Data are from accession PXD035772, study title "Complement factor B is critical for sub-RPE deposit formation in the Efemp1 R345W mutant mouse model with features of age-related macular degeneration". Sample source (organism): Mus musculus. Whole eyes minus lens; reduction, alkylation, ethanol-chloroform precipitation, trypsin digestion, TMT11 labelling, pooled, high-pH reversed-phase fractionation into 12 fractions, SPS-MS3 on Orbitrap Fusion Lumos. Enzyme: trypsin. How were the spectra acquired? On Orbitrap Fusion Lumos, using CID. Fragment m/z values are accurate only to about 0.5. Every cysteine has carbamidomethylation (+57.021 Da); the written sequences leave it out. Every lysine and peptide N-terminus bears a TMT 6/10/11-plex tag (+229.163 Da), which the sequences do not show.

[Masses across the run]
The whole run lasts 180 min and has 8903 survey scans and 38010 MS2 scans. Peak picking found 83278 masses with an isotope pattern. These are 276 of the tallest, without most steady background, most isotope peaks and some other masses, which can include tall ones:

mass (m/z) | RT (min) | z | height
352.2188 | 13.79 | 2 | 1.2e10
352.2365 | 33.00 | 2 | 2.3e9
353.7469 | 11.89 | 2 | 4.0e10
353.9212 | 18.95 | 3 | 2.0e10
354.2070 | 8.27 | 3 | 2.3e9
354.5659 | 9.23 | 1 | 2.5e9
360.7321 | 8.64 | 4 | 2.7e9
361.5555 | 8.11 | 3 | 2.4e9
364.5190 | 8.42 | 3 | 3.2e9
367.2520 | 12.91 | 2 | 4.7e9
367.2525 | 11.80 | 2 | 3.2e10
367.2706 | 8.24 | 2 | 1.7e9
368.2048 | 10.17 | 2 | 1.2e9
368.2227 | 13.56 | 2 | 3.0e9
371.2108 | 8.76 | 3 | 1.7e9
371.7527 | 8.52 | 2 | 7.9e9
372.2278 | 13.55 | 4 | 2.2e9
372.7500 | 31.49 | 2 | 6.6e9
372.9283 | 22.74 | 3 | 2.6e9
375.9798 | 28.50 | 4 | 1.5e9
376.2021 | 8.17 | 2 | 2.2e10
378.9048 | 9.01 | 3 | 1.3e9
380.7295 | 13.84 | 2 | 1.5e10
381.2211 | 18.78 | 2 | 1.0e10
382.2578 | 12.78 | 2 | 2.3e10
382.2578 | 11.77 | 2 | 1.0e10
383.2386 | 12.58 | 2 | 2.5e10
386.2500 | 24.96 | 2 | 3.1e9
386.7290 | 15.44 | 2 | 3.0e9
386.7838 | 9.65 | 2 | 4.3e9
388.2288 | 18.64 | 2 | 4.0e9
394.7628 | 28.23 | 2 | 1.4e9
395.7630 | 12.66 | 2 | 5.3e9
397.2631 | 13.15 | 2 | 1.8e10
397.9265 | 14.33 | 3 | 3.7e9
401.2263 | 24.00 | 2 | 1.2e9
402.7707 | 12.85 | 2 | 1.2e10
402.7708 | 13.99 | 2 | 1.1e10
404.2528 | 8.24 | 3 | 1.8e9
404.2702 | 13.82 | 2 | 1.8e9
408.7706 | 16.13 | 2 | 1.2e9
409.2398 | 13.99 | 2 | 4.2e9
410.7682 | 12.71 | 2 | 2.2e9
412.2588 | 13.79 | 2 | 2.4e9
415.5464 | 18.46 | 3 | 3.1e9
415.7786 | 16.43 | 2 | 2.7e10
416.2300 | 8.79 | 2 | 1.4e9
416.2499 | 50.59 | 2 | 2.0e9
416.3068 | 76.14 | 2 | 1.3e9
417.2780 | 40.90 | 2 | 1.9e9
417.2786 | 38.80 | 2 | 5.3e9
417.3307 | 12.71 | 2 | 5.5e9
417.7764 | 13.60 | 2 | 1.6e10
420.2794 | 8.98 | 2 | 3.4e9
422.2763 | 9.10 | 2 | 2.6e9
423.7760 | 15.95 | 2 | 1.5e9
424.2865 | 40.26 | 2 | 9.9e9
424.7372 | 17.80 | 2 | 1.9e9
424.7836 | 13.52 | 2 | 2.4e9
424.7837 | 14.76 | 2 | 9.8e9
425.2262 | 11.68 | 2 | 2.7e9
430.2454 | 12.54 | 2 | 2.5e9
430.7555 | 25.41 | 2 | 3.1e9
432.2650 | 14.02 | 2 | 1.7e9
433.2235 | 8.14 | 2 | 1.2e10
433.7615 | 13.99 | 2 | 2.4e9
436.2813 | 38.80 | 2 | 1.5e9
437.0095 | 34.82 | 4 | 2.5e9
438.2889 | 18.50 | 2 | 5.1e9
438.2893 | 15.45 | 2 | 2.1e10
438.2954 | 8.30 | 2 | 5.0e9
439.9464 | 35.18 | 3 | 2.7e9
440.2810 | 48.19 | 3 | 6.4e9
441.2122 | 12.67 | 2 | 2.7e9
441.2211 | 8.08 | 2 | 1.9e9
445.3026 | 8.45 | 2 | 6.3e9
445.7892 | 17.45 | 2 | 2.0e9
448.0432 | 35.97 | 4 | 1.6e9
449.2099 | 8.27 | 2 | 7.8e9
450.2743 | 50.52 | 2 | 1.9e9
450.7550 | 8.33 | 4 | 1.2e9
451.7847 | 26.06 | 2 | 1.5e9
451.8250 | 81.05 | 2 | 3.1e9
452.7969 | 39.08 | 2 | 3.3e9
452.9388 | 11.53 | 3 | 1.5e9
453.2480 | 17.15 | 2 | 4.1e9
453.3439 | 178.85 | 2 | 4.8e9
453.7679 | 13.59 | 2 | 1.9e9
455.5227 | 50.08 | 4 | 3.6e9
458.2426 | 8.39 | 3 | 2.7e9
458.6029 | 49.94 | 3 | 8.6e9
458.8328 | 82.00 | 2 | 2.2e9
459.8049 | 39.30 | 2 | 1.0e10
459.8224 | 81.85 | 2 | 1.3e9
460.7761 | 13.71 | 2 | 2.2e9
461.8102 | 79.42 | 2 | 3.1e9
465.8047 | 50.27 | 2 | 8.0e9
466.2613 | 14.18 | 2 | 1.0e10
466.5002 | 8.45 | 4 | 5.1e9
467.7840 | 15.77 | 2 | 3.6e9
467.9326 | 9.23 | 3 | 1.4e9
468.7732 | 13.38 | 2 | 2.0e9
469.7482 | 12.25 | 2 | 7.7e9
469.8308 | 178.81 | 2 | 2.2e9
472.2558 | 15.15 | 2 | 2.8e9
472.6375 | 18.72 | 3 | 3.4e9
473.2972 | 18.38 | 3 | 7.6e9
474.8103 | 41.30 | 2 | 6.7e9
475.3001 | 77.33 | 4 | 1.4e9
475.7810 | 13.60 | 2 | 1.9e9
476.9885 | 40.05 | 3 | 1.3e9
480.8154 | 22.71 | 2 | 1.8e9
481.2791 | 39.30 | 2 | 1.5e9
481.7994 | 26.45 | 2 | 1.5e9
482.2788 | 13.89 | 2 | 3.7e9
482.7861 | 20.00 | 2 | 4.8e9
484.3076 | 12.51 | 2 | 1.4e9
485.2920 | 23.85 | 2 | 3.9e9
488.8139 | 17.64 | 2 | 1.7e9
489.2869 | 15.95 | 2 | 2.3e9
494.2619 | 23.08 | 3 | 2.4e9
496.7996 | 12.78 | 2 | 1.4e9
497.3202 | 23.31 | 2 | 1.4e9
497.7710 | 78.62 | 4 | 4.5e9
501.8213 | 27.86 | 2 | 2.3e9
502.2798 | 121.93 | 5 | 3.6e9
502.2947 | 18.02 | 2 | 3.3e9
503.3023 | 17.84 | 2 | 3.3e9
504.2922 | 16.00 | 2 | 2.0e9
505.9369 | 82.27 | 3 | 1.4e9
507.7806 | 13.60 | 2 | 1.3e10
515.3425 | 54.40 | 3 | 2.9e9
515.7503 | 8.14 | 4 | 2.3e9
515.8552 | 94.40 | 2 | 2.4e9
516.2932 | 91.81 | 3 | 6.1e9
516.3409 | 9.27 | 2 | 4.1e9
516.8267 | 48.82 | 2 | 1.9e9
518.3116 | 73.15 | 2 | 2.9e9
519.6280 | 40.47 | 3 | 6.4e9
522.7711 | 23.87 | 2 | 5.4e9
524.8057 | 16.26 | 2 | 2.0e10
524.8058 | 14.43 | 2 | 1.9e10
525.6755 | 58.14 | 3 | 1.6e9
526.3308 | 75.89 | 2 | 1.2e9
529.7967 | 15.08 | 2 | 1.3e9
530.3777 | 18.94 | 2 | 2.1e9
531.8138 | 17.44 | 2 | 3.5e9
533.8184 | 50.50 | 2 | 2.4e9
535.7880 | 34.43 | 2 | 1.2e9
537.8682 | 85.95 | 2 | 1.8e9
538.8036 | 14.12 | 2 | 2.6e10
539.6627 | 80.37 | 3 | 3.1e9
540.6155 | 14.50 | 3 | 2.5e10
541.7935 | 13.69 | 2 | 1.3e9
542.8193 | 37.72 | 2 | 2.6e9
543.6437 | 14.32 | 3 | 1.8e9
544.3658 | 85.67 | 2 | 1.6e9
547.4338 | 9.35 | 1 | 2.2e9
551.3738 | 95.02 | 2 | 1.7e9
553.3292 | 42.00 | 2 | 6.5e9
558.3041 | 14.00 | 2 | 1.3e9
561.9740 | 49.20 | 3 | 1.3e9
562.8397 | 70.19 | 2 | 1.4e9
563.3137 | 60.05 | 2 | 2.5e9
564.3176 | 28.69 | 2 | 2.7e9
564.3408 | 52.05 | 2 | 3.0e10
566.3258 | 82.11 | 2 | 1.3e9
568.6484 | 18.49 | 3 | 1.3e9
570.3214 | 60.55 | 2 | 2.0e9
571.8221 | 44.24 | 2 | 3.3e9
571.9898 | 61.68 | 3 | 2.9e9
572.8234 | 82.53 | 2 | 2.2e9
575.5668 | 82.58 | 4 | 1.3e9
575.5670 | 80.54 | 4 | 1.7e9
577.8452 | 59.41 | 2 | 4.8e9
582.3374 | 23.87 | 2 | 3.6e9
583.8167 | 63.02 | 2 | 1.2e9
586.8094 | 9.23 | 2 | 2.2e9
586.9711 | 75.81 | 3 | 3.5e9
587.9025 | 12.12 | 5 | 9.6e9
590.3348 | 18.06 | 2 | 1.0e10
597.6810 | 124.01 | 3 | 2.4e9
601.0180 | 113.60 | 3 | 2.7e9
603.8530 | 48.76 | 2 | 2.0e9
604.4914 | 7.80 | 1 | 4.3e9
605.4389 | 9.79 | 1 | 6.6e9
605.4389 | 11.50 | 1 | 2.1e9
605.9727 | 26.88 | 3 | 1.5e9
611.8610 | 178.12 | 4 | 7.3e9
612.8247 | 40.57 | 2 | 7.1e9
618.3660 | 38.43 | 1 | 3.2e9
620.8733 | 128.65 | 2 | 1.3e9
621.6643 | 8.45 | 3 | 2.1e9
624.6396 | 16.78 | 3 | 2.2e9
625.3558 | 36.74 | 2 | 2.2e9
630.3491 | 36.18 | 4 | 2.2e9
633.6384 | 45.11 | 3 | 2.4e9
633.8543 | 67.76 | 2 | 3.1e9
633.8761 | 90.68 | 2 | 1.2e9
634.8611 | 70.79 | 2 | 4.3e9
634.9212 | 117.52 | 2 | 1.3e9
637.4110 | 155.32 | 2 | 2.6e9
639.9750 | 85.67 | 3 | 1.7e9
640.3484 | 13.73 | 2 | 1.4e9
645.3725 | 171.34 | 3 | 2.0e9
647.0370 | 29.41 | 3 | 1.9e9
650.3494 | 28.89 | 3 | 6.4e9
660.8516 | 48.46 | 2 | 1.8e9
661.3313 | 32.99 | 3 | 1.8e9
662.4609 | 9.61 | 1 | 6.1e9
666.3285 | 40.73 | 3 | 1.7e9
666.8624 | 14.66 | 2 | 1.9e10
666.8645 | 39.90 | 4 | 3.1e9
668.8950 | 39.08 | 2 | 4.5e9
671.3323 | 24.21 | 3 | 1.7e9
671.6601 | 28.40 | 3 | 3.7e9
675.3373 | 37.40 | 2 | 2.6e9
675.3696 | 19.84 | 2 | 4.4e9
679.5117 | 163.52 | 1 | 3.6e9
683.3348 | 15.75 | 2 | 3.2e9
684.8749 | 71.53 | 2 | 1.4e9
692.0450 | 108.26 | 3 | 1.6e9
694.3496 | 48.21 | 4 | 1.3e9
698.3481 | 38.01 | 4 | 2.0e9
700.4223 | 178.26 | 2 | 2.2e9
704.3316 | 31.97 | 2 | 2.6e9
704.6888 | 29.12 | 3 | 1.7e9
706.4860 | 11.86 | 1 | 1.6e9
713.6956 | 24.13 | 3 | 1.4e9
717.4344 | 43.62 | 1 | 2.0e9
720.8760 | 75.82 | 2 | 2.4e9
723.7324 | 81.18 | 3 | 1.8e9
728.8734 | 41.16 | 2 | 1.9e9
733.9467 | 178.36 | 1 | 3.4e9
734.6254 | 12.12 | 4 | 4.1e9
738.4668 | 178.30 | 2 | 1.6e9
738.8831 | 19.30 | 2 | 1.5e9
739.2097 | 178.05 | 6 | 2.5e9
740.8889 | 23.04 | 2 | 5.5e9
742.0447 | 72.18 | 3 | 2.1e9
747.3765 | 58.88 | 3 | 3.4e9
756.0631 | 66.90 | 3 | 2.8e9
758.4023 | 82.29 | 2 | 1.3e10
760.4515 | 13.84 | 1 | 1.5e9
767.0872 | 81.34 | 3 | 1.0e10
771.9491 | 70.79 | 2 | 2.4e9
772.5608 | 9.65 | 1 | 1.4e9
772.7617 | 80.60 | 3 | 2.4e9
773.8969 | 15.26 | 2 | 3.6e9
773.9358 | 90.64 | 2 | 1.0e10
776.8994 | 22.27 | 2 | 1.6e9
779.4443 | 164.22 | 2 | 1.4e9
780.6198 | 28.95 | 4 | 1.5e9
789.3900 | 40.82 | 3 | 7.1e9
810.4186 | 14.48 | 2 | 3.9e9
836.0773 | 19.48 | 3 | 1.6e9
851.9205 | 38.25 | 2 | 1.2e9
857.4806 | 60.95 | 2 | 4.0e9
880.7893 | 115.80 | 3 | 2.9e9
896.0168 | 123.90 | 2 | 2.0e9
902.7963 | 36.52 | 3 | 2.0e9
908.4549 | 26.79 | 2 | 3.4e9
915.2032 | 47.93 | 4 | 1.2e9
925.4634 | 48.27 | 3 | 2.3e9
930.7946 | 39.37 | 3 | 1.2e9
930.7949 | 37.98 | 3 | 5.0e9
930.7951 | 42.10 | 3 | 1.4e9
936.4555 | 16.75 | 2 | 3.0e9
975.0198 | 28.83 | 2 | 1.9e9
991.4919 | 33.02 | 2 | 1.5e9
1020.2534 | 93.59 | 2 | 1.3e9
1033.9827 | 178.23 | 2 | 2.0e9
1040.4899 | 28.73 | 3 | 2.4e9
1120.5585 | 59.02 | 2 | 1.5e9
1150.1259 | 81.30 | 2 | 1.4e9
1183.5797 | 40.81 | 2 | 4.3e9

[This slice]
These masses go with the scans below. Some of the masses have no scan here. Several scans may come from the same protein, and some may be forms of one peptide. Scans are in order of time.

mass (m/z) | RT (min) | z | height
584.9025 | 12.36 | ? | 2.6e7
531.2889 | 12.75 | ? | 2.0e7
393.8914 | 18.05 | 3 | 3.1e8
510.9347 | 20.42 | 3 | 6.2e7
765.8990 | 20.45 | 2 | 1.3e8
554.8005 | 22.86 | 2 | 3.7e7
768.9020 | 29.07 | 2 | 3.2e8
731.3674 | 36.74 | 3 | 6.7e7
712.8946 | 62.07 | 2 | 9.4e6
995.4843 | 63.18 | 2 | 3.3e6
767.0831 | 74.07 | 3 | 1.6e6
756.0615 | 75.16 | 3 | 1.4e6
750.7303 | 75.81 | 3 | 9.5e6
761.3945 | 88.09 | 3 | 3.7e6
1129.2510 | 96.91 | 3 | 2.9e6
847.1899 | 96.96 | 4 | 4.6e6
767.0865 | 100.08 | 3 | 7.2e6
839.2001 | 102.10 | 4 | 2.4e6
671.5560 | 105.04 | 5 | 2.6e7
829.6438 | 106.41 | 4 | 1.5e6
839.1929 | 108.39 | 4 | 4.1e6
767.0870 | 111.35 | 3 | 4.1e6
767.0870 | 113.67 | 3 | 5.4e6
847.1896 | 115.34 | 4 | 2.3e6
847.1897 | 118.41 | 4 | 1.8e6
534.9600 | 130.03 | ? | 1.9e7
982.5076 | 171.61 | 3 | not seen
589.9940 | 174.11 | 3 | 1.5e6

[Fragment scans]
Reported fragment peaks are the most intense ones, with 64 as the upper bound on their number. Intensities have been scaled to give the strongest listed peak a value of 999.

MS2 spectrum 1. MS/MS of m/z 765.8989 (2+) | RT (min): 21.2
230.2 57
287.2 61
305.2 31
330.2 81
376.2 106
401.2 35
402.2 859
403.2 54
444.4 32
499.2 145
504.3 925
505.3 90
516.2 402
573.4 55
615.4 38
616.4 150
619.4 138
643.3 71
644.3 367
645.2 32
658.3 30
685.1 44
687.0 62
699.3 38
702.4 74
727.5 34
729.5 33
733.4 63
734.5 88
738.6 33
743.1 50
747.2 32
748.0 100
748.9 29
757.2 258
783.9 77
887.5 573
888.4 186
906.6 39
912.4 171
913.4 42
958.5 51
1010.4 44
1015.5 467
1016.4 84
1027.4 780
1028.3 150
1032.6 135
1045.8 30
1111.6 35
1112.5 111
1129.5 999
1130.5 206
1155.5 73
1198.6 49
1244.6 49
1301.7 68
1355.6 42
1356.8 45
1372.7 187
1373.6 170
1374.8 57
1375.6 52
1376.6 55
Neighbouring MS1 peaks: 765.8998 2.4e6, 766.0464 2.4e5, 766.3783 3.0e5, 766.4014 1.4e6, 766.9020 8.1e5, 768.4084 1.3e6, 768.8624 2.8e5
Peptide matches:
1. GNN[+0.9840]GAPGNDGAK - 95%
From: Collagen alpha-1(I) chain (Col1a1, P11087)
Peaks accounted for: 376.2 y1; 504.3 y3; 619.4 y4; 733.4 y5; 887.5 y7; 444.4 y7++; 958.5 y8; 1015.5 y9; 1130.5 y10; 1244.6 y11; 287.2 b1; 401.2 b2; 516.2 b3; 573.4 b4; 644.3 b5; 912.4 b8; 1027.4 b9; 1155.5 b11; 1112.5 y10-H2O; 499.2 b3-NH3; 1010.4 b9-NH3; 616.4 a5; 757.2 prec-H2O++; 505.3 y3 M+1; 645.2 b5 M+1; 888.4 y7 M+1; 913.4 b8 M+1; 1016.4 y9 M+1; 1028.3 b9 M+1

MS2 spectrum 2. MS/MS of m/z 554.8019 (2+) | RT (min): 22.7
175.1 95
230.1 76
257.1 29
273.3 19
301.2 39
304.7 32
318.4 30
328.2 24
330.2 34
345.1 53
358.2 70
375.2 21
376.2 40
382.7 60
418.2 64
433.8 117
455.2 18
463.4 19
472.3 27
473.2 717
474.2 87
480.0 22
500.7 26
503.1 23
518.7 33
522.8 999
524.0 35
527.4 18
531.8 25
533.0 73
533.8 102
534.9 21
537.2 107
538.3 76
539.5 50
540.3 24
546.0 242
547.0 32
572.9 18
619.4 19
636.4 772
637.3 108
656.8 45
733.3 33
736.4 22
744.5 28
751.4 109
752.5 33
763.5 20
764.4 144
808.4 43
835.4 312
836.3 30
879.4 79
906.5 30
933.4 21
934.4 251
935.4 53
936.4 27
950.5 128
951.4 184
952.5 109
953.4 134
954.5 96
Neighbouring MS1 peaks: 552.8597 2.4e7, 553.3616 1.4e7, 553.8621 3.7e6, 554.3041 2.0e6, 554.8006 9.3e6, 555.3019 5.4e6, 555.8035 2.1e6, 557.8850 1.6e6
Peptide matches:
1. QDYQAVR - 99%
From: Plasma membrane calcium-transporting ATPase 4 (Atp2b4, Q6Q477)
Peaks accounted for: 175.1 y1; 345.1 y3; 751.4 y6; 376.2 y6++; 358.2 b1; 764.4 b4; 835.4 b5; 934.4 b6; 257.1 y2-NH3; 328.2 y3-NH3; 733.3 y6-H2O; 330.2 a1; 736.4 a4; 906.5 a6; 473.2 y4 or b2; 636.4 y5 or b3; 546.0 prec-H2O++; 752.5 y6 M+1; 836.3 b5 M+1; 935.4 b6 M+1

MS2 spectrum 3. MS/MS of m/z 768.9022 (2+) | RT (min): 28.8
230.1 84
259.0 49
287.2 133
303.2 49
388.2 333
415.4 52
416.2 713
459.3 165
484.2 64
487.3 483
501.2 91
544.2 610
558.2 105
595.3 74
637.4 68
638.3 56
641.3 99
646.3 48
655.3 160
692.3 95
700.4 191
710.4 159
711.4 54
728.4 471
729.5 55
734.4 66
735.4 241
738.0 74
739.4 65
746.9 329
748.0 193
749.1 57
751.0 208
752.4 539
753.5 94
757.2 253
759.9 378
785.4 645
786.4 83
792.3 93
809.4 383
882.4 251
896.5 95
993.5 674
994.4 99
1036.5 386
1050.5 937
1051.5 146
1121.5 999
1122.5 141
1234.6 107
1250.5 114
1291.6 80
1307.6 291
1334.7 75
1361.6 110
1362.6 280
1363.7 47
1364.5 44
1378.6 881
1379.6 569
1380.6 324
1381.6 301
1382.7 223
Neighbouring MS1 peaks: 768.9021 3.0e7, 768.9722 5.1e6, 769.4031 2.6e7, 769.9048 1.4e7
Peptide matches:
1. GEAGPSGPPGPTGAR - 99%
From: Collagen alpha-1(I) chain (Col1a1, P11087)
Peaks accounted for: 303.2 y3; 501.2 y5; 558.2 y6; 655.3 y7; 752.4 y8; 809.4 y9; 896.5 y10; 993.5 y11; 1050.5 y12; 1121.5 y13; 1250.5 y14; 287.2 b1; 416.2 b2; 487.3 b3; 544.2 b4; 641.3 b5; 728.4 b6; 785.4 b7; 882.4 b8; 1036.5 b10; 1234.6 b12; 1291.6 b13; 1362.6 b14; 484.2 y5-NH3; 637.4 y7-H2O; 734.4 y8-H2O; 735.4 y8-NH3; 792.3 y9-NH3; 710.4 b6-H2O; 259.0 a1; 388.2 a2; 459.3 a3; 700.4 a6; 1334.7 a14; 759.9 prec-H2O++; 711.4 b6-H2O M+1; 729.5 b6 M+1; 753.5 y8 M+1; 786.4 b7 M+1; 994.4 y11 M+1; 1051.5 y12 M+1; 1122.5 y13 M+1; 1363.7 b14 M+1

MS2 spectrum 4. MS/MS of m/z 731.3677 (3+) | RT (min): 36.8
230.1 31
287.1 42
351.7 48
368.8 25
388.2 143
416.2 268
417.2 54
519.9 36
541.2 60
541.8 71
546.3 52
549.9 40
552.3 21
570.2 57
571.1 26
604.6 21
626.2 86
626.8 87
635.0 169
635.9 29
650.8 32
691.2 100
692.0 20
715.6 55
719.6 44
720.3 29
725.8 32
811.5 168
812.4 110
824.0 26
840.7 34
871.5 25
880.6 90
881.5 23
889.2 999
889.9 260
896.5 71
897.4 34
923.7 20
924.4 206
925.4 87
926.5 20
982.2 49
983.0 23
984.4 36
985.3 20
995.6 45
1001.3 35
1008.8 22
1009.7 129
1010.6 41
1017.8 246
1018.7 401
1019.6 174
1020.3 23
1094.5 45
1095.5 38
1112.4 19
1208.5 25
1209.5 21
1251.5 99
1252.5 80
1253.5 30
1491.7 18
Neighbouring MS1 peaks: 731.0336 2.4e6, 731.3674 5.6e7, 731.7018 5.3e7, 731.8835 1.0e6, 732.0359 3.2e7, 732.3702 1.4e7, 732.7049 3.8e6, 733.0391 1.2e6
Peptide matches:
1. GEPGPSGLP[+15.9949]GPP[+15.9949]GERGGP[+15.9949]GSR - 70%
2. another sequence or form - 30%
From: Collagen alpha-1(I) chain (Col1a1, P11087), if the peptide is right
Peaks accounted for: 546.3 y6; 351.7 y7++; 549.9 y11++; 635.0 y13++; 691.2 y14++; 889.2 y19++; 287.1 b1; 416.2 b2; 570.2 b4; 811.5 b7; 924.4 b8; 1094.5 b10; 824.0 b15++; 1009.7 b20++; 984.4 y10-NH3; 1251.5 y13-NH3; 552.3 b4-H2O; 388.2 a2; 896.5 a8; 626.2 y13-NH3++ or y13-H2O++; 417.2 b2 M+1; 571.1 b4 M+1; 812.4 b7 M+1; 925.4 b8 M+1; 985.3 y10-NH3 M+1; 1095.5 b10 M+1; 1252.5 y13-NH3 M+1

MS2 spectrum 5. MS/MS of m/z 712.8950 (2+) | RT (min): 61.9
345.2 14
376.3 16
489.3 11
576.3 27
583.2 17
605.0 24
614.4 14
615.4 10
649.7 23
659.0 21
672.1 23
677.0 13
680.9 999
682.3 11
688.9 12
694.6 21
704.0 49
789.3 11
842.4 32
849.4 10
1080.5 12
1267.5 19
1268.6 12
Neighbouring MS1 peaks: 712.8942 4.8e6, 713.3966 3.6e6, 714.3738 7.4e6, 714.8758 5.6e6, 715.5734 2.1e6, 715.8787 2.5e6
Peptide matches:
1. DGSM[+15.9949]NVSLK - 90%
From: Intermembrane lipid transfer protein VPS13C (Vps13c, Q8BX70)
Peaks accounted for: 376.3 y1; 576.3 y3; 345.2 b1; 849.4 b6; 704.0 prec-H2O++

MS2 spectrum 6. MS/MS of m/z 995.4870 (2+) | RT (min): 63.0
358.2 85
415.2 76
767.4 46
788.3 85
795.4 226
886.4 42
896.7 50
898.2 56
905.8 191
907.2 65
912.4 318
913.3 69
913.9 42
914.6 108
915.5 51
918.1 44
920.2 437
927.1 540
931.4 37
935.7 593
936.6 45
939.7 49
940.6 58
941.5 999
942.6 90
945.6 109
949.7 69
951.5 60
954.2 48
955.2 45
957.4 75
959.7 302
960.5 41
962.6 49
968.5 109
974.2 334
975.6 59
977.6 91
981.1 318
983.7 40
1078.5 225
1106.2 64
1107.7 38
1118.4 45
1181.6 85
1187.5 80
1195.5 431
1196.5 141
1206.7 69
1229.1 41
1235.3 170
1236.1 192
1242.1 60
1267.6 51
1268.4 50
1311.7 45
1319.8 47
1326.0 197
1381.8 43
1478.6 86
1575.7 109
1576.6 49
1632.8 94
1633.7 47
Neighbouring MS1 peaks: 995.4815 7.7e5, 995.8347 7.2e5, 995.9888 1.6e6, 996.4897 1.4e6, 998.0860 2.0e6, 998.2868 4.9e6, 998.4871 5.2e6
Peptide matches:
1. QGPPGEPGEPGGSGPMGPR - 85%
2. another sequence or form - 15%
From: Collagen alpha-1(I) chain (Col1a1, P11087)
Peaks accounted for: 912.4 y10; 1195.5 y13; 1478.6 y16; 1575.7 y17; 788.3 y17++; 1632.8 y18; 358.2 b1; 415.2 b2; 795.4 b6; 1078.5 b9; 931.4 b8-H2O; 767.4 a6; 913.3 y10 M+1; 1196.5 y13 M+1; 1576.6 y17 M+1; 1633.7 y18 M+1

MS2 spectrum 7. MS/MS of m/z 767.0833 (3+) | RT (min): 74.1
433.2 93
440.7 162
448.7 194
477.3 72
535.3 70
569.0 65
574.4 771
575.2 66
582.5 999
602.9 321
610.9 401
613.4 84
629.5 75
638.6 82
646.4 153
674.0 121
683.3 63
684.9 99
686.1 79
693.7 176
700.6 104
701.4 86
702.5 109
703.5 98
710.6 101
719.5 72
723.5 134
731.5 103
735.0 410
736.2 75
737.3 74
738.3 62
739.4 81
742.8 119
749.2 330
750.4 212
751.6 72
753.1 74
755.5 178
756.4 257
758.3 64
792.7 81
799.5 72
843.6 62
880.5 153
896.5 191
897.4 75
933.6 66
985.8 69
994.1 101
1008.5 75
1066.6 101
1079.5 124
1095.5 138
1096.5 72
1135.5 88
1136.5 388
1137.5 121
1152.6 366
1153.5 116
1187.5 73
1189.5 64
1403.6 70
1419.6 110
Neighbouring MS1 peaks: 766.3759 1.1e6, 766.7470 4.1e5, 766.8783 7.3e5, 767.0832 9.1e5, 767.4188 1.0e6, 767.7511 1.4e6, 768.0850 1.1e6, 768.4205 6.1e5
Peptide matches:
1. VGPP[+15.9949]GPSGNAGPP[+15.9949]GPP[+15.9949]GPVGK - 65%
2. another sequence or form - 35%
From: Collagen alpha-1(I) chain (Col1a1, P11087), if the peptide is right
Peaks accounted for: 433.2 y2; 629.5 y4; 799.5 y6; 896.5 y7; 448.7 y7++; 477.3 y8++; 1066.6 y9; 582.5 y10++; 610.9 y11++; 646.4 y12++; 1008.5 b9; 1079.5 b10; 1136.5 b11; 569.0 b11++; 674.0 b13++; 1403.6 b14; 702.5 b14++; 843.6 y17-H2O++; 897.4 y7 M+1; 1137.5 b11 M+1

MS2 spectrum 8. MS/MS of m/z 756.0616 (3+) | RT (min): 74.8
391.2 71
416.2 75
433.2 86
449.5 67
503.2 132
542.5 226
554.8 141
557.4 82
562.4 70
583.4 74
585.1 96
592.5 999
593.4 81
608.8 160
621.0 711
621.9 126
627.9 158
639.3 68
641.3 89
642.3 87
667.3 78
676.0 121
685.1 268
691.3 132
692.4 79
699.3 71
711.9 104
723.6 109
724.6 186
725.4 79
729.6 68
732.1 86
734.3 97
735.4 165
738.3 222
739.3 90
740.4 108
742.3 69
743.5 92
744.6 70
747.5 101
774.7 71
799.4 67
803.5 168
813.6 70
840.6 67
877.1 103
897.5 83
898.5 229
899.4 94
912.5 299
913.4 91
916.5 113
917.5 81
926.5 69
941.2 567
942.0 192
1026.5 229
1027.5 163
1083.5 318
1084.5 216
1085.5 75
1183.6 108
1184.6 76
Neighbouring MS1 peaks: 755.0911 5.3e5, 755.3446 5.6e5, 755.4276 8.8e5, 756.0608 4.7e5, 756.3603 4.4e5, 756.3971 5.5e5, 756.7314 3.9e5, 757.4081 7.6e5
Peptide matches:
1. GEPGATGVQGPP[+15.9949]GPAGEEGK - 70%
2. another sequence or form - 30%
From: Collagen alpha-1(I) chain (Col1a1, P11087), if the peptide is right
Peaks accounted for: 433.2 y2; 562.4 y3; 691.3 y4; 916.5 y7; 1183.6 y10; 592.5 y10++; 621.0 y11++; 685.1 y12++; 734.3 y13++; 813.6 y15++; 416.2 b2; 641.3 b5; 742.3 b6; 799.4 b7; 898.5 b8; 1026.5 b9; 1083.5 b10; 542.5 b10++; 724.6 b14++; 583.4 y10-H2O++; 676.0 b13++ or y12-H2O++; 1027.5 b9 M+1; 1084.5 b10 M+1; 1184.6 y10 M+1

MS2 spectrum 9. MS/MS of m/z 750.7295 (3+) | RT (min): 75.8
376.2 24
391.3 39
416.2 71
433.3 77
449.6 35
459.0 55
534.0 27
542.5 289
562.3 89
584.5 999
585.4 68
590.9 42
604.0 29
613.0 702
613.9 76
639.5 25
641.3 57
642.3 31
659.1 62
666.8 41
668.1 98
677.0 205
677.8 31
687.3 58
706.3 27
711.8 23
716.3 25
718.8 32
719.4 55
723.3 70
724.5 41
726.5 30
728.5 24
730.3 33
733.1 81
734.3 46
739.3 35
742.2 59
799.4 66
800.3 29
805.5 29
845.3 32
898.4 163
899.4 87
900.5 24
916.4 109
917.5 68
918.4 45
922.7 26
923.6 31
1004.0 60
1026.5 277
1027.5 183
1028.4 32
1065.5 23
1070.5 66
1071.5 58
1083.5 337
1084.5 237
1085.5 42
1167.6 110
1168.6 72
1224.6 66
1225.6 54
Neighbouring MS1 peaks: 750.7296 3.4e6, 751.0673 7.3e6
Peptide matches:
1. GEPGATGVQGPPGPAGEEGK - 99%
From: Collagen alpha-1(I) chain (Col1a1, P11087)
Peaks accounted for: 376.2 y1; 433.3 y2; 562.3 y3; 916.4 y7; 1070.5 y9; 1167.6 y10; 584.5 y10++; 1224.6 y11; 613.0 y11++; 677.0 y12++; 726.5 y13++; 805.5 y15++; 416.2 b2; 641.3 b5; 799.4 b7; 898.4 b8; 1026.5 b9; 1083.5 b10; 542.5 b10++; 730.3 y5-H2O; 1065.5 b10-H2O; 668.1 b13++ or y12-H2O++; 642.3 b5 M+1; 800.3 b7 M+1; 917.5 y7 M+1; 1027.5 b9 M+1; 1084.5 b10 M+1; 1168.6 y10 M+1; 1225.6 y11 M+1

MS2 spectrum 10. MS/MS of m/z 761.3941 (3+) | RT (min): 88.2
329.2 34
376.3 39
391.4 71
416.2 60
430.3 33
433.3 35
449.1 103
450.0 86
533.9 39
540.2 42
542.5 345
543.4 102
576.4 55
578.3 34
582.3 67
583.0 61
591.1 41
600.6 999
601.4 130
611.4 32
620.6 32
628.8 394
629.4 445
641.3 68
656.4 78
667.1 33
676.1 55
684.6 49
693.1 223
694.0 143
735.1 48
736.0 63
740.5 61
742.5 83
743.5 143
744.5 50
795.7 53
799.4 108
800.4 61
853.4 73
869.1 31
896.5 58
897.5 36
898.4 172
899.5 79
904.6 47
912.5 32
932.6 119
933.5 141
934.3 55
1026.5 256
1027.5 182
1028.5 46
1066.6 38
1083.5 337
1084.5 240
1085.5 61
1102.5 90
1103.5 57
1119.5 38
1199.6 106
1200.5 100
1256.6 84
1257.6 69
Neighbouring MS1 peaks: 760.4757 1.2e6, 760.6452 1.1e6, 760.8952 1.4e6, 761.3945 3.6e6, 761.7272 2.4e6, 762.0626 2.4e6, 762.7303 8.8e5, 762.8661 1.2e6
Relative to scan 9, the neutral mass is about 31.99 Da heavier. Recurring here: scan 9's b5, b7, b8, b9, b10, b10++, y1 and y2. Moved by the same mass, divided by the ion's charge: that scan's y9 to 1102.5, y10 to 1199.6, y10++ to 600.6, y11 to 1256.6, y11++ to 628.8.
Peptide matches:
1. GEPGATGVQGPP[+15.9949]GP[+15.9949]AGEEGK - 70%
2. another sequence or form - 30%
From: Collagen alpha-1(I) chain (Col1a1, P11087), if the peptide is right
Peaks accounted for: 376.3 y1; 433.3 y2; 932.6 y7; 1102.5 y9; 1199.6 y10; 600.6 y10++; 1256.6 y11; 628.8 y11++; 693.1 y12++; 641.3 b5; 799.4 b7; 898.4 b8; 1026.5 b9; 1083.5 b10; 542.5 b10++; 742.5 y13++ or b6; 800.4 b7 M+1; 899.5 b8 M+1; 1027.5 b9 M+1; 1103.5 y9 M+1; 1200.5 y10 M+1; 1257.6 y11 M+1

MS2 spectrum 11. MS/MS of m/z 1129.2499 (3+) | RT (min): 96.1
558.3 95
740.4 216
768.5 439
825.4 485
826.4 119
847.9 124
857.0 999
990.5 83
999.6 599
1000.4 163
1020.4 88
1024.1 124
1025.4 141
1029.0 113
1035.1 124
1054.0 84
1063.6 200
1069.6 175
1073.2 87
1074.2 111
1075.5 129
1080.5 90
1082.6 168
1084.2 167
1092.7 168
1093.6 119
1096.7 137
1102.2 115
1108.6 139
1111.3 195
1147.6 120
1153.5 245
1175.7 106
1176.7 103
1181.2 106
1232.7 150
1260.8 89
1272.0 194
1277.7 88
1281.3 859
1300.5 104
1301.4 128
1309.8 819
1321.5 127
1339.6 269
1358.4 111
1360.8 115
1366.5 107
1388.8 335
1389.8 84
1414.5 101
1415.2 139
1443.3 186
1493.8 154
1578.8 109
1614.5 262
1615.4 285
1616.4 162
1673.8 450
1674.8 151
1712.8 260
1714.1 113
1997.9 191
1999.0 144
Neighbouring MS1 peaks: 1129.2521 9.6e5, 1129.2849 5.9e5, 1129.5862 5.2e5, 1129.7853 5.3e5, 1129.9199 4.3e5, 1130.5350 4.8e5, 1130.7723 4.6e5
Peptide matches:
1. GLTGPIGPP[+15.9949]GPAGAP[+15.9949]GDKGEAGP[+15.9949]SGPP[+15.9949]GP[+15.9949]TGAR - 35%
2. GLTGPIGPP[+15.9949]GPAGAP[+15.9949]GDKGEAGP[+15.9949]SGP[+15.9949]P[+15.9949]GPTGAR - 30%
3. another sequence or form - 35%
From: Collagen alpha-1(I) chain (Col1a1, P11087), if the peptide is right
Peaks accounted for, taking the likeliest candidate: 1712.8 y16; 857.0 y16++; 1997.9 y19; 999.6 y19++; 1035.1 y20++; 1063.6 y21++; 1147.6 y23++; 1281.3 y26++; 1309.8 y27++; 1366.5 y28++; 1443.3 y30++; 1493.8 y31++; 558.3 b4; 768.5 b6; 825.4 b7; 1092.7 b10; 1260.8 b12; 1388.8 b14; 1673.8 b17; 1080.5 y12-H2O; 847.9 y16-H2O++; 740.4 a6; 1360.8 a14; 1232.7 y25++ or a12; 826.4 b7 M+1; 1093.6 b10 M+1; 1389.8 b14 M+1; 1674.8 b17 M+1; 1999.0 y19 M+1

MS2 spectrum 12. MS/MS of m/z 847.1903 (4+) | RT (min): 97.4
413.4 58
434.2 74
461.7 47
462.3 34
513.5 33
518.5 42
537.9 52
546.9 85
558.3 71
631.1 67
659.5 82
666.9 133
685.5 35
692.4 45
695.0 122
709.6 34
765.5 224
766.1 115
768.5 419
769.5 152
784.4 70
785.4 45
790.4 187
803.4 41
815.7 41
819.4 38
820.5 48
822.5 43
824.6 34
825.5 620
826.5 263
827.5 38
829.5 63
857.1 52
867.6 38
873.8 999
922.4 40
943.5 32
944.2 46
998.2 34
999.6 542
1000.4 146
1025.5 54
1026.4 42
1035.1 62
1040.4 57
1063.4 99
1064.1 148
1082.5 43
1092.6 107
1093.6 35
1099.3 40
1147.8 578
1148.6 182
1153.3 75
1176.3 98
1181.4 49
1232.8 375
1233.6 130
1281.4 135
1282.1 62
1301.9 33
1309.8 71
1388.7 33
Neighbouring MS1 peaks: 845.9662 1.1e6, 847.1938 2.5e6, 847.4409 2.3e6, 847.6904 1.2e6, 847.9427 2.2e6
Peptide matches:
1. GLTGPIGPP[+15.9949]GPAGAP[+15.9949]GDKGEAGP[+15.9949]SGPP[+15.9949]GP[+15.9949]TGAR - 20%
2. GLTGPIGPP[+15.9949]GPAGAP[+15.9949]GDKGEAGP[+15.9949]SGP[+15.9949]P[+15.9949]GPTGAR - 15%
3. another sequence or form - 65%
From: Collagen alpha-1(I) chain (Col1a1, P11087), if the peptide is right
Peaks accounted for, taking the likeliest candidate: 784.4 y8; 857.1 y16++; 999.6 y19++; 666.9 y19+++; 1035.1 y20++; 1063.4 y21++; 1099.3 y22++; 1147.8 y23++; 765.5 y23+++; 1176.3 y24++; 1232.8 y25++; 1281.4 y26++; 1309.8 y27++; 873.8 y27+++; 558.3 b4; 768.5 b6; 825.5 b7; 922.4 b8; 1092.6 b10; 546.9 b10++; 659.5 b13++; 1388.7 b14; 695.0 b14++; 1301.9 b25++; 769.5 b6 M+1; 785.4 y8 M+1; 826.5 b7 M+1; 1093.6 b10 M+1

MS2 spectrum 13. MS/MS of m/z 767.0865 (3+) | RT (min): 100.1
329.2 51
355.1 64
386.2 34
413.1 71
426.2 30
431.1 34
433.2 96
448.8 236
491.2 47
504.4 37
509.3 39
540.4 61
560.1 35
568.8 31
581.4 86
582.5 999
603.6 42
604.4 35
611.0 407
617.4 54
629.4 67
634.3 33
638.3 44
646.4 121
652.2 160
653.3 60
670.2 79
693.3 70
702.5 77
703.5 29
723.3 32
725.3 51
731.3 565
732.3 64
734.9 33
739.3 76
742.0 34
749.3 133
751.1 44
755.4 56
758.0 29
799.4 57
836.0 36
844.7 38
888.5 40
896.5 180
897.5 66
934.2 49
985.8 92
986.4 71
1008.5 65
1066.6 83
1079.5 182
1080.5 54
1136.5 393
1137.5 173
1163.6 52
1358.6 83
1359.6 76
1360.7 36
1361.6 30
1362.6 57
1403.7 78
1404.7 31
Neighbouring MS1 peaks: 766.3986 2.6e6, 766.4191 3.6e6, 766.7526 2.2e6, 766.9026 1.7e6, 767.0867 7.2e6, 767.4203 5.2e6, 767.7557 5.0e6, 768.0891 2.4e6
Peptide matches:
1. VGPP[+15.9949]GPSGNAGPP[+15.9949]GPP[+15.9949]GPVGK - 70%
2. another sequence or form - 30%
From: Collagen alpha-1(I) chain (Col1a1, P11087), if the peptide is right
Peaks accounted for: 433.2 y2; 629.4 y4; 799.4 y6; 896.5 y7; 448.8 y7++; 1066.6 y9; 1163.6 y10; 582.5 y10++; 611.0 y11++; 646.4 y12++; 985.8 y20++; 329.2 b1; 386.2 b2; 1008.5 b9; 1079.5 b10; 540.4 b10++; 1136.5 b11; 568.8 b11++; 617.4 b12++; 1403.7 b14; 702.5 b14++; 751.1 b15++; 836.0 b17++; 693.3 b14-H2O++; 897.5 y7 M+1; 1080.5 b10 M+1; 1137.5 b11 M+1; 1404.7 b14 M+1

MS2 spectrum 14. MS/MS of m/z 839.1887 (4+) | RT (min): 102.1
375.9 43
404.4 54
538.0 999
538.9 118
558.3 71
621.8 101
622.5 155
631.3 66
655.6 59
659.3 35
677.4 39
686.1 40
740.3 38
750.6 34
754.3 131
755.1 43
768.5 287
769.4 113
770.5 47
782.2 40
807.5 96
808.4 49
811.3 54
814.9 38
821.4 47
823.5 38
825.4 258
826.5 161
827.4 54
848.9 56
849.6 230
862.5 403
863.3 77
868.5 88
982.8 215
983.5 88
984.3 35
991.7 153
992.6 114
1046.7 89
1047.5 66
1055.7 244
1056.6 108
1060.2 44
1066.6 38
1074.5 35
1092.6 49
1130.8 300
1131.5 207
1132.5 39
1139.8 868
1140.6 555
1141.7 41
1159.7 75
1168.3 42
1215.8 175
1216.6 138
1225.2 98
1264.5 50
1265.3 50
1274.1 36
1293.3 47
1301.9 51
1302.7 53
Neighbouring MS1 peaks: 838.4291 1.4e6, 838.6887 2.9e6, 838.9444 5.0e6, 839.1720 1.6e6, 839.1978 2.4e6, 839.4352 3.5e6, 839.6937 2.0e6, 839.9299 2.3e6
Peptide matches: no reliable match

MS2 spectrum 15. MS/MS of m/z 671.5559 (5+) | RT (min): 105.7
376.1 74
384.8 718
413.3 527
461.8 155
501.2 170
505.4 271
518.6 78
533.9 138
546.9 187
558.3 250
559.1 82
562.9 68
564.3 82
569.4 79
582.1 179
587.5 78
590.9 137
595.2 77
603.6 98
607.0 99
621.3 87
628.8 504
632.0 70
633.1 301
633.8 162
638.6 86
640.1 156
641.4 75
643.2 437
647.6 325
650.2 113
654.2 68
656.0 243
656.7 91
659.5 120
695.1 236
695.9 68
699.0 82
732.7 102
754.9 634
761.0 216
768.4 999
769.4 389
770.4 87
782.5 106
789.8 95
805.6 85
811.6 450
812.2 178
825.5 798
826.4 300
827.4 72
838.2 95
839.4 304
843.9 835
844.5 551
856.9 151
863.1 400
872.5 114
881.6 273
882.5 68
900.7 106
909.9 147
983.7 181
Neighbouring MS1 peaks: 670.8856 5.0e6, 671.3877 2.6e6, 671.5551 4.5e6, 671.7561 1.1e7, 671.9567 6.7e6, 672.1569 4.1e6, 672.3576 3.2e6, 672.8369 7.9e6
Peptide matches:
1. GLTGPIGPP[+15.9949]GPAGAP[+15.9949]GDKGEAGPSGPP[+15.9949]GPTGAR - 35%
2. another sequence or form - 65%
From: Collagen alpha-1(I) chain (Col1a1, P11087), if the peptide is right
Peaks accounted for: 501.2 y5; 768.4 y8; 505.4 y11++; 533.9 y12++; 569.4 y13++; 633.8 y14++; 983.7 y19++; 754.9 y23+++; 811.6 y25+++; 843.9 y26+++; 863.1 y27+++; 384.8 y8++ or b6++; 413.3 y9++ or b7++; 558.3 y6 or b4; 825.5 b7 or y9; 769.4 y8 M+1

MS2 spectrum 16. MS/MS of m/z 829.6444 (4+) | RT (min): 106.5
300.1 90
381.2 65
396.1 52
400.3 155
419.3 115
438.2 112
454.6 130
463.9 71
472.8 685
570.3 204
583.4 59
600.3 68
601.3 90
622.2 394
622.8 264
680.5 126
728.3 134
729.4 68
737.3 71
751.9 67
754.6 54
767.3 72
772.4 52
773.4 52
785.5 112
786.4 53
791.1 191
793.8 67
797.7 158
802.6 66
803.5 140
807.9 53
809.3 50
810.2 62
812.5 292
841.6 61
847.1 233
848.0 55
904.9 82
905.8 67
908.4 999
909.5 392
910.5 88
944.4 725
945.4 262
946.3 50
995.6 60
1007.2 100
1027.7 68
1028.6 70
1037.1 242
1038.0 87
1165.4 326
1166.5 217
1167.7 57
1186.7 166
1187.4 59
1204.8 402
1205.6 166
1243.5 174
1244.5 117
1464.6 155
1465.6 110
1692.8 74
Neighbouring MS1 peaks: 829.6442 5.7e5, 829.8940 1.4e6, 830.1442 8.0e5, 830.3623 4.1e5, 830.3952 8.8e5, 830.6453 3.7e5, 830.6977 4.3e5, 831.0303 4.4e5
Peptide matches: unidentified

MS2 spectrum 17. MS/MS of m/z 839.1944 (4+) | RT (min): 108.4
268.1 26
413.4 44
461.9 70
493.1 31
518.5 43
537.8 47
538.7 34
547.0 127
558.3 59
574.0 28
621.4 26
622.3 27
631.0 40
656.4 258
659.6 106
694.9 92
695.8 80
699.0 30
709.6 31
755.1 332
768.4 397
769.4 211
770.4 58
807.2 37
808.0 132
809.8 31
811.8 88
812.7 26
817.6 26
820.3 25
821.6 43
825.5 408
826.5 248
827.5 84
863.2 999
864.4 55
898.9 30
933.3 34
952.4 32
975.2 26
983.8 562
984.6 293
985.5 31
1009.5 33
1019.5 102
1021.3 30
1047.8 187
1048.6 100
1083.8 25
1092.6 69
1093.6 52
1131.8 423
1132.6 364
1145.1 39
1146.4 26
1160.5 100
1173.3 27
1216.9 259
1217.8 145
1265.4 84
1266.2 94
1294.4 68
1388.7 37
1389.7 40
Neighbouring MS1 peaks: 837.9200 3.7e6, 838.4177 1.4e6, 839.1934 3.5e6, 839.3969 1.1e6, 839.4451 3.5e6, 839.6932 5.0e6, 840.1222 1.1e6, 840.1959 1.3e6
Peptide matches:
1. GLTGPIGPP[+15.9949]GPAGAP[+15.9949]GDKGEAGPSGPP[+15.9949]GPTGAR - 25%
2. GLTGPIGPP[+15.9949]GPAGAP[+15.9949]GDKGEAGPSGPPGP[+15.9949]TGAR - 5%
3. another sequence or form - 70%
From: Collagen alpha-1(I) chain (Col1a1, P11087), if the peptide is right
Peaks accounted for, taking the likeliest candidate: 1009.5 y11; 983.8 y19++; 656.4 y19+++; 1019.5 y20++; 1047.8 y21++; 1131.8 y23++; 755.1 y23+++; 1160.5 y24++; 1216.9 y25++; 811.8 y25+++; 863.2 y27+++; 1092.6 b10; 547.0 b10++; 659.6 b13++; 1388.7 b14; 694.9 b14++; 1173.3 b22++; 768.4 y8 or b6; 825.5 b7 or y9; 1265.4 y26++ or b24++; 1093.6 b10 M+1

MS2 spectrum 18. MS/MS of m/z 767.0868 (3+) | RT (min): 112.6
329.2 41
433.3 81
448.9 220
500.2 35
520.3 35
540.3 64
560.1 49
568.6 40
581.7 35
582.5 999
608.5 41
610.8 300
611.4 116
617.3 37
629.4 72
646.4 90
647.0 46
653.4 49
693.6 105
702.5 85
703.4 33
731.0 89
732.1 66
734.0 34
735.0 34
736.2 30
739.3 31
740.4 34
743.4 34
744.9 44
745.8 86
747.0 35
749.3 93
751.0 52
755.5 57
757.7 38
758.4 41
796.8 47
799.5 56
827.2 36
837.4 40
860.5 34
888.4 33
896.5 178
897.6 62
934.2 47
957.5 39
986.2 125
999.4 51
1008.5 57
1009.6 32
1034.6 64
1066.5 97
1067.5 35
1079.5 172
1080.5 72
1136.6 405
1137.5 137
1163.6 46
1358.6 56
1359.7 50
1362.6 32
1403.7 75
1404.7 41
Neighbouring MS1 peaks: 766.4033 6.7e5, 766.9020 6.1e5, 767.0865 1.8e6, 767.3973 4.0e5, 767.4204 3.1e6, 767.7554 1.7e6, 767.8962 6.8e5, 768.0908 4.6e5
Peptide matches:
1. VGPP[+15.9949]GPSGNAGPP[+15.9949]GPP[+15.9949]GPVGK - 65%
2. another sequence or form - 35%
From: Collagen alpha-1(I) chain (Col1a1, P11087), if the peptide is right
Peaks accounted for: 433.3 y2; 629.4 y4; 799.5 y6; 896.5 y7; 448.9 y7++; 1066.5 y9; 1163.6 y10; 582.5 y10++; 610.8 y11++; 646.4 y12++; 957.5 y19++; 986.2 y20++; 329.2 b1; 653.4 b5; 837.4 b7; 1008.5 b9; 1079.5 b10; 540.3 b10++; 1136.6 b11; 617.3 b12++; 1403.7 b14; 702.5 b14++; 751.0 b15++; 897.6 y7 M+1; 1009.6 b9 M+1; 1067.5 y9 M+1; 1080.5 b10 M+1; 1137.5 b11 M+1; 1404.7 b14 M+1

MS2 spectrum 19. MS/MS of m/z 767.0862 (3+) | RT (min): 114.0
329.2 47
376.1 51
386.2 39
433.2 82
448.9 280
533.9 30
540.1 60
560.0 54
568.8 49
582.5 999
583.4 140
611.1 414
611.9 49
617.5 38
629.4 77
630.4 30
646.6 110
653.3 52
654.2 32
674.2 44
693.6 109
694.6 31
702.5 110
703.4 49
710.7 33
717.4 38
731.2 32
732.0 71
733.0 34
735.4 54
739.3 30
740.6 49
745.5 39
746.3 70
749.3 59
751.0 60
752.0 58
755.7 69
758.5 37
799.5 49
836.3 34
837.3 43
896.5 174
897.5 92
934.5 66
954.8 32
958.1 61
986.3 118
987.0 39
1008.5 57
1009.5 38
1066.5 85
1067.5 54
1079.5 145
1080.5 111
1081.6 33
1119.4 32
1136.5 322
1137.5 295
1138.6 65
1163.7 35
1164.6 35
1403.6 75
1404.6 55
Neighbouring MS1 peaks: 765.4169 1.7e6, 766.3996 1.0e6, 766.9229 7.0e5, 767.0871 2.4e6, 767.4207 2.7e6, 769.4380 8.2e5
Peptide matches:
1. VGPP[+15.9949]GPSGNAGPP[+15.9949]GPP[+15.9949]GPVGK - 70%
2. another sequence or form - 30%
From: Collagen alpha-1(I) chain (Col1a1, P11087), if the peptide is right
Peaks accounted for: 433.2 y2; 629.4 y4; 799.5 y6; 896.5 y7; 448.9 y7++; 1066.5 y9; 533.9 y9++; 1163.7 y10; 582.5 y10++; 611.1 y11++; 646.6 y12++; 732.0 y14++; 986.3 y20++; 329.2 b1; 386.2 b2; 653.3 b5; 837.3 b7; 1008.5 b9; 1079.5 b10; 1136.5 b11; 568.8 b11++; 617.5 b12++; 1403.6 b14; 702.5 b14++; 751.0 b15++; 630.4 y4 M+1; 897.5 y7 M+1; 1009.5 b9 M+1; 1067.5 y9 M+1; 1080.5 b10 M+1; 1404.6 b14 M+1

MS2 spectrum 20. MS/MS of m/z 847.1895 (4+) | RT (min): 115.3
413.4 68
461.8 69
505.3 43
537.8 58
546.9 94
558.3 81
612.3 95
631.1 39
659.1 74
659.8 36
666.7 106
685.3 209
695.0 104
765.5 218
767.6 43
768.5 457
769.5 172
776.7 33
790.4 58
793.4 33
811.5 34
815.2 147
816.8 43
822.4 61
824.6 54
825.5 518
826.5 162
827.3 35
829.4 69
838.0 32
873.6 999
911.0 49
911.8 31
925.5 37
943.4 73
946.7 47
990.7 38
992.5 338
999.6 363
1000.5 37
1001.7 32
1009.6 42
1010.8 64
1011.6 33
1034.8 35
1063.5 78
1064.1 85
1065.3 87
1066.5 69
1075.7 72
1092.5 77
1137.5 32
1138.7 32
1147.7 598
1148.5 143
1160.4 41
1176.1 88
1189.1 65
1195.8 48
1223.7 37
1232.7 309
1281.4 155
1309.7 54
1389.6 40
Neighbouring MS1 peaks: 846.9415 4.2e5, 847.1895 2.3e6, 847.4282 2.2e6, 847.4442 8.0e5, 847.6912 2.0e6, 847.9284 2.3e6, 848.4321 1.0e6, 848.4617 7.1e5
Peptide matches:
1. GLTGPIGPP[+15.9949]GPAGAP[+15.9949]GDKGEAGP[+15.9949]SGPP[+15.9949]GP[+15.9949]TGAR - 20%
2. GLTGPIGPP[+15.9949]GPAGAP[+15.9949]GDKGEAGP[+15.9949]SGP[+15.9949]P[+15.9949]GPTGAR - 10%
3. GLTGPIGPP[+15.9949]GPAGAP[+15.9949]GDKGEAGPSGP[+15.9949]P[+15.9949]GP[+15.9949]TGAR - 5%
4. another sequence or form - 65%
From: Collagen alpha-1(I) chain (Col1a1, P11087), if the peptide is right
Peaks accounted for, taking the likeliest candidate: 999.6 y19++; 666.7 y19+++; 1063.5 y21++; 1147.7 y23++; 765.5 y23+++; 1176.1 y24++; 1232.7 y25++; 1281.4 y26++; 1309.7 y27++; 873.6 y27+++; 558.3 b4; 768.5 b6; 825.5 b7; 1092.5 b10; 546.9 b10++; 695.0 b14++; 769.5 b6 M+1; 826.5 b7 M+1

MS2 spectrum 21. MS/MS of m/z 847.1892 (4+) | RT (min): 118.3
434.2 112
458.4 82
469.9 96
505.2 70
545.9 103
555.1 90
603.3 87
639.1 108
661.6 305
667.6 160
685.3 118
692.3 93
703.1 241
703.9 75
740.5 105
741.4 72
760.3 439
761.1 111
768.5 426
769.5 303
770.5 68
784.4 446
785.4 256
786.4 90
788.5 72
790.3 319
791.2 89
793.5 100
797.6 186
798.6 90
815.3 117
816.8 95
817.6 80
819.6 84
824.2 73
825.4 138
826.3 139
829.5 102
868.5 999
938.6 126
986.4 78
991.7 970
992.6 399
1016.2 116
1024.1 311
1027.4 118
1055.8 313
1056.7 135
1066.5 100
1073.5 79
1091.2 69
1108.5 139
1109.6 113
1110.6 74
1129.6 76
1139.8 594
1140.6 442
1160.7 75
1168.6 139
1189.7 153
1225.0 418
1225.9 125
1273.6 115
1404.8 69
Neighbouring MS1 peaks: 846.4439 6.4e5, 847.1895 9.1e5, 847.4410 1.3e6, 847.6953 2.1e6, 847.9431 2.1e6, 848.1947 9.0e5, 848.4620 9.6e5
Peptide matches: no confident match

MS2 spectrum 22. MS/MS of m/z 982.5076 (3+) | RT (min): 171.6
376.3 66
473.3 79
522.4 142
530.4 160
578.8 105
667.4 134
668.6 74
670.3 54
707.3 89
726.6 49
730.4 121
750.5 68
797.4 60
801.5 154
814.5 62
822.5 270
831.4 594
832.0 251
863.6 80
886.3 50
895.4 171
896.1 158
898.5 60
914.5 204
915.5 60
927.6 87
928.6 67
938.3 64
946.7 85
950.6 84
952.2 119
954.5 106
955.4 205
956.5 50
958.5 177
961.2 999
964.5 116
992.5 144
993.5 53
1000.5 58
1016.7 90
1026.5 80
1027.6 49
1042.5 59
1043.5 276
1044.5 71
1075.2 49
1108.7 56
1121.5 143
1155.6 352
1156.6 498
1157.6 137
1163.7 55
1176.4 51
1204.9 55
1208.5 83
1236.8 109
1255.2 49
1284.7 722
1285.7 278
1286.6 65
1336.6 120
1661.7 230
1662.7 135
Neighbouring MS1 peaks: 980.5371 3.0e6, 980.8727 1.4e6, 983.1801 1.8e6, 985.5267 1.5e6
Peptide matches:
1. TQDGVALEIQPLN[+0.9840]SQEGLDSEDK - 90%
From: Plasma membrane calcium-transporting ATPase 4 (Atp2b4, Q6Q477)
Peaks accounted for: 376.3 y1; 707.3 y4; 992.5 y7; 1121.5 y8; 1336.6 y10; 726.6 y11++; 1661.7 y13; 831.4 y13++; 895.4 y14++; 952.2 y15++; 1016.7 y16++; 1108.7 y18++; 730.4 b5; 801.5 b6; 914.5 b7; 1043.5 b8; 522.4 b8++; 1156.6 b9; 578.8 b9++; 1284.7 b10; 1163.7 b20++; 473.3 y2-H2O; 1026.5 b8-NH3; 822.5 y5 or y13-H2O++; 915.5 b7 M+1; 993.5 y7 M+1; 1027.6 b8-NH3 M+1; 1044.5 b8 M+1; 1157.6 b9 M+1; 1662.7 y13 M+1

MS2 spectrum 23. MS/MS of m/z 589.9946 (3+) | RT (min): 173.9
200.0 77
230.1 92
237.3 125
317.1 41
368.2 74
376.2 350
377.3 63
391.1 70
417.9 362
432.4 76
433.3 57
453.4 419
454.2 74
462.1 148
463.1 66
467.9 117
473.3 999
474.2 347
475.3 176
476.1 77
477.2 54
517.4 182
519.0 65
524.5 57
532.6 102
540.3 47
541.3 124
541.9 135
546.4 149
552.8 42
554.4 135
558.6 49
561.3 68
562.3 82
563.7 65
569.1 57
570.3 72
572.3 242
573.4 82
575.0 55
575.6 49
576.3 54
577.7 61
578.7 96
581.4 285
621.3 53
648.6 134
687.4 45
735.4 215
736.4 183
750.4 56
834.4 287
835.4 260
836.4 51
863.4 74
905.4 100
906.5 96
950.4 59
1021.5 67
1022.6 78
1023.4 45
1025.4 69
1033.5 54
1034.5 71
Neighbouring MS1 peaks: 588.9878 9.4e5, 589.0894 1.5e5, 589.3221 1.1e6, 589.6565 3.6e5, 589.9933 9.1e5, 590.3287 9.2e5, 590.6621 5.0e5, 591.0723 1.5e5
Peptide matches:
1. YDNLVAQFDPK - 99%
From: Histidine--tRNA ligase, mitochondrial (Hars2, Q99KK9)
Peaks accounted for: 376.2 y1; 473.3 y2; 237.3 y2++; 863.4 y5; 432.4 y5++; 467.9 y6++; 834.4 b5; 417.9 b5++; 905.4 b6; 453.4 b6++; 648.6 b9++; 570.3 y3-H2O; 517.4 y7++ or b7++; 735.4 y4 or b4; 377.3 y1 M+1; 474.2 y2 M+1

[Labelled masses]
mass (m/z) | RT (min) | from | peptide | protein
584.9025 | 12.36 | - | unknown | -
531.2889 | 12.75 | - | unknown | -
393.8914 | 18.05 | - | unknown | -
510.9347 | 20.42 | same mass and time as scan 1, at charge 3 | GNN[+0.9840]GAPGNDGAK | Col1a1
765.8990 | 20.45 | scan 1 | GNN[+0.9840]GAPGNDGAK | Col1a1
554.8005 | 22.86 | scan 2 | QDYQAVR | Atp2b4
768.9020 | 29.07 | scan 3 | GEAGPSGPPGPTGAR | Col1a1
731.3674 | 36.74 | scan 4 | GEPGPSGLP[+15.9949]GPP[+15.9949]GERGGP[+15.9949]GSR (uncertain) | Col1a1, if the peptide is right
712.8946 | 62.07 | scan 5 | DGSM[+15.9949]NVSLK | Vps13c
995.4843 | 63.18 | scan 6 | QGPPGEPGEPGGSGPMGPR | Col1a1
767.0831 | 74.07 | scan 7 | VGPP[+15.9949]GPSGNAGPP[+15.9949]GPP[+15.9949]GPVGK (uncertain) | Col1a1, if the peptide is right
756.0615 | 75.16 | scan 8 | GEPGATGVQGPP[+15.9949]GPAGEEGK (uncertain) | Col1a1, if the peptide is right
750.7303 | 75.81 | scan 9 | GEPGATGVQGPPGPAGEEGK | Col1a1
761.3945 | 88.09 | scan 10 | GEPGATGVQGPP[+15.9949]GP[+15.9949]AGEEGK (uncertain) | Col1a1, if the peptide is right
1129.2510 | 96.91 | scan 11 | GLTGPIGPP[+15.9949]GPAGAP[+15.9949]GDKGEAGP[+15.9949]SGPP[+15.9949]GP[+15.9949]TGAR (only a guess) | Col1a1, if the peptide is right
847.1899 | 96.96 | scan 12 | GLTGPIGPP[+15.9949]GPAGAP[+15.9949]GDKGEAGP[+15.9949]SGPP[+15.9949]GP[+15.9949]TGAR (only a guess) | Col1a1, if the peptide is right
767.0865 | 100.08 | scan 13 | VGPP[+15.9949]GPSGNAGPP[+15.9949]GPP[+15.9949]GPVGK (uncertain) | Col1a1, if the peptide is right
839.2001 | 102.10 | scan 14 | unknown | -
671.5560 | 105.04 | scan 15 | GLTGPIGPP[+15.9949]GPAGAP[+15.9949]GDKGEAGPSGPP[+15.9949]GPTGAR (only a guess) | Col1a1, if the peptide is right
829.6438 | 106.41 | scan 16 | unknown | -
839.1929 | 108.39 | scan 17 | GLTGPIGPP[+15.9949]GPAGAP[+15.9949]GDKGEAGPSGPP[+15.9949]GPTGAR (only a guess) | Col1a1, if the peptide is right
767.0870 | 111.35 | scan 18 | VGPP[+15.9949]GPSGNAGPP[+15.9949]GPP[+15.9949]GPVGK (uncertain) | Col1a1, if the peptide is right
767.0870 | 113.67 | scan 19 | VGPP[+15.9949]GPSGNAGPP[+15.9949]GPP[+15.9949]GPVGK (uncertain) | Col1a1, if the peptide is right
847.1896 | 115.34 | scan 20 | GLTGPIGPP[+15.9949]GPAGAP[+15.9949]GDKGEAGP[+15.9949]SGPP[+15.9949]GP[+15.9949]TGAR (only a guess) | Col1a1, if the peptide is right
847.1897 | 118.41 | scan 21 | unknown | -
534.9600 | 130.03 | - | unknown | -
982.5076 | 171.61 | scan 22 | TQDGVALEIQPLN[+0.9840]SQEGLDSEDK | Atp2b4
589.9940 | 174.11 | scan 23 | YDNLVAQFDPK | Hars2

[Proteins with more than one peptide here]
- Scans 1, 3, 6 and 9: 4 peptides of Collagen alpha-1(I) chain (Col1a1, P11087). These scans cover residues 191-209, 438-457, 687-698 and 771-785 of its 1453 residues. Scans 4, 7, 8, 10, 11, 12, 13, 15, 17, 18, 19 and 20 may belong here too.
- Scans 2 and 22: 2 peptides of Plasma membrane calcium-transporting ATPase 4 (Atp2b4, Q6Q477). These scans cover residues 316-338 and 549-555 of its 1205 residues.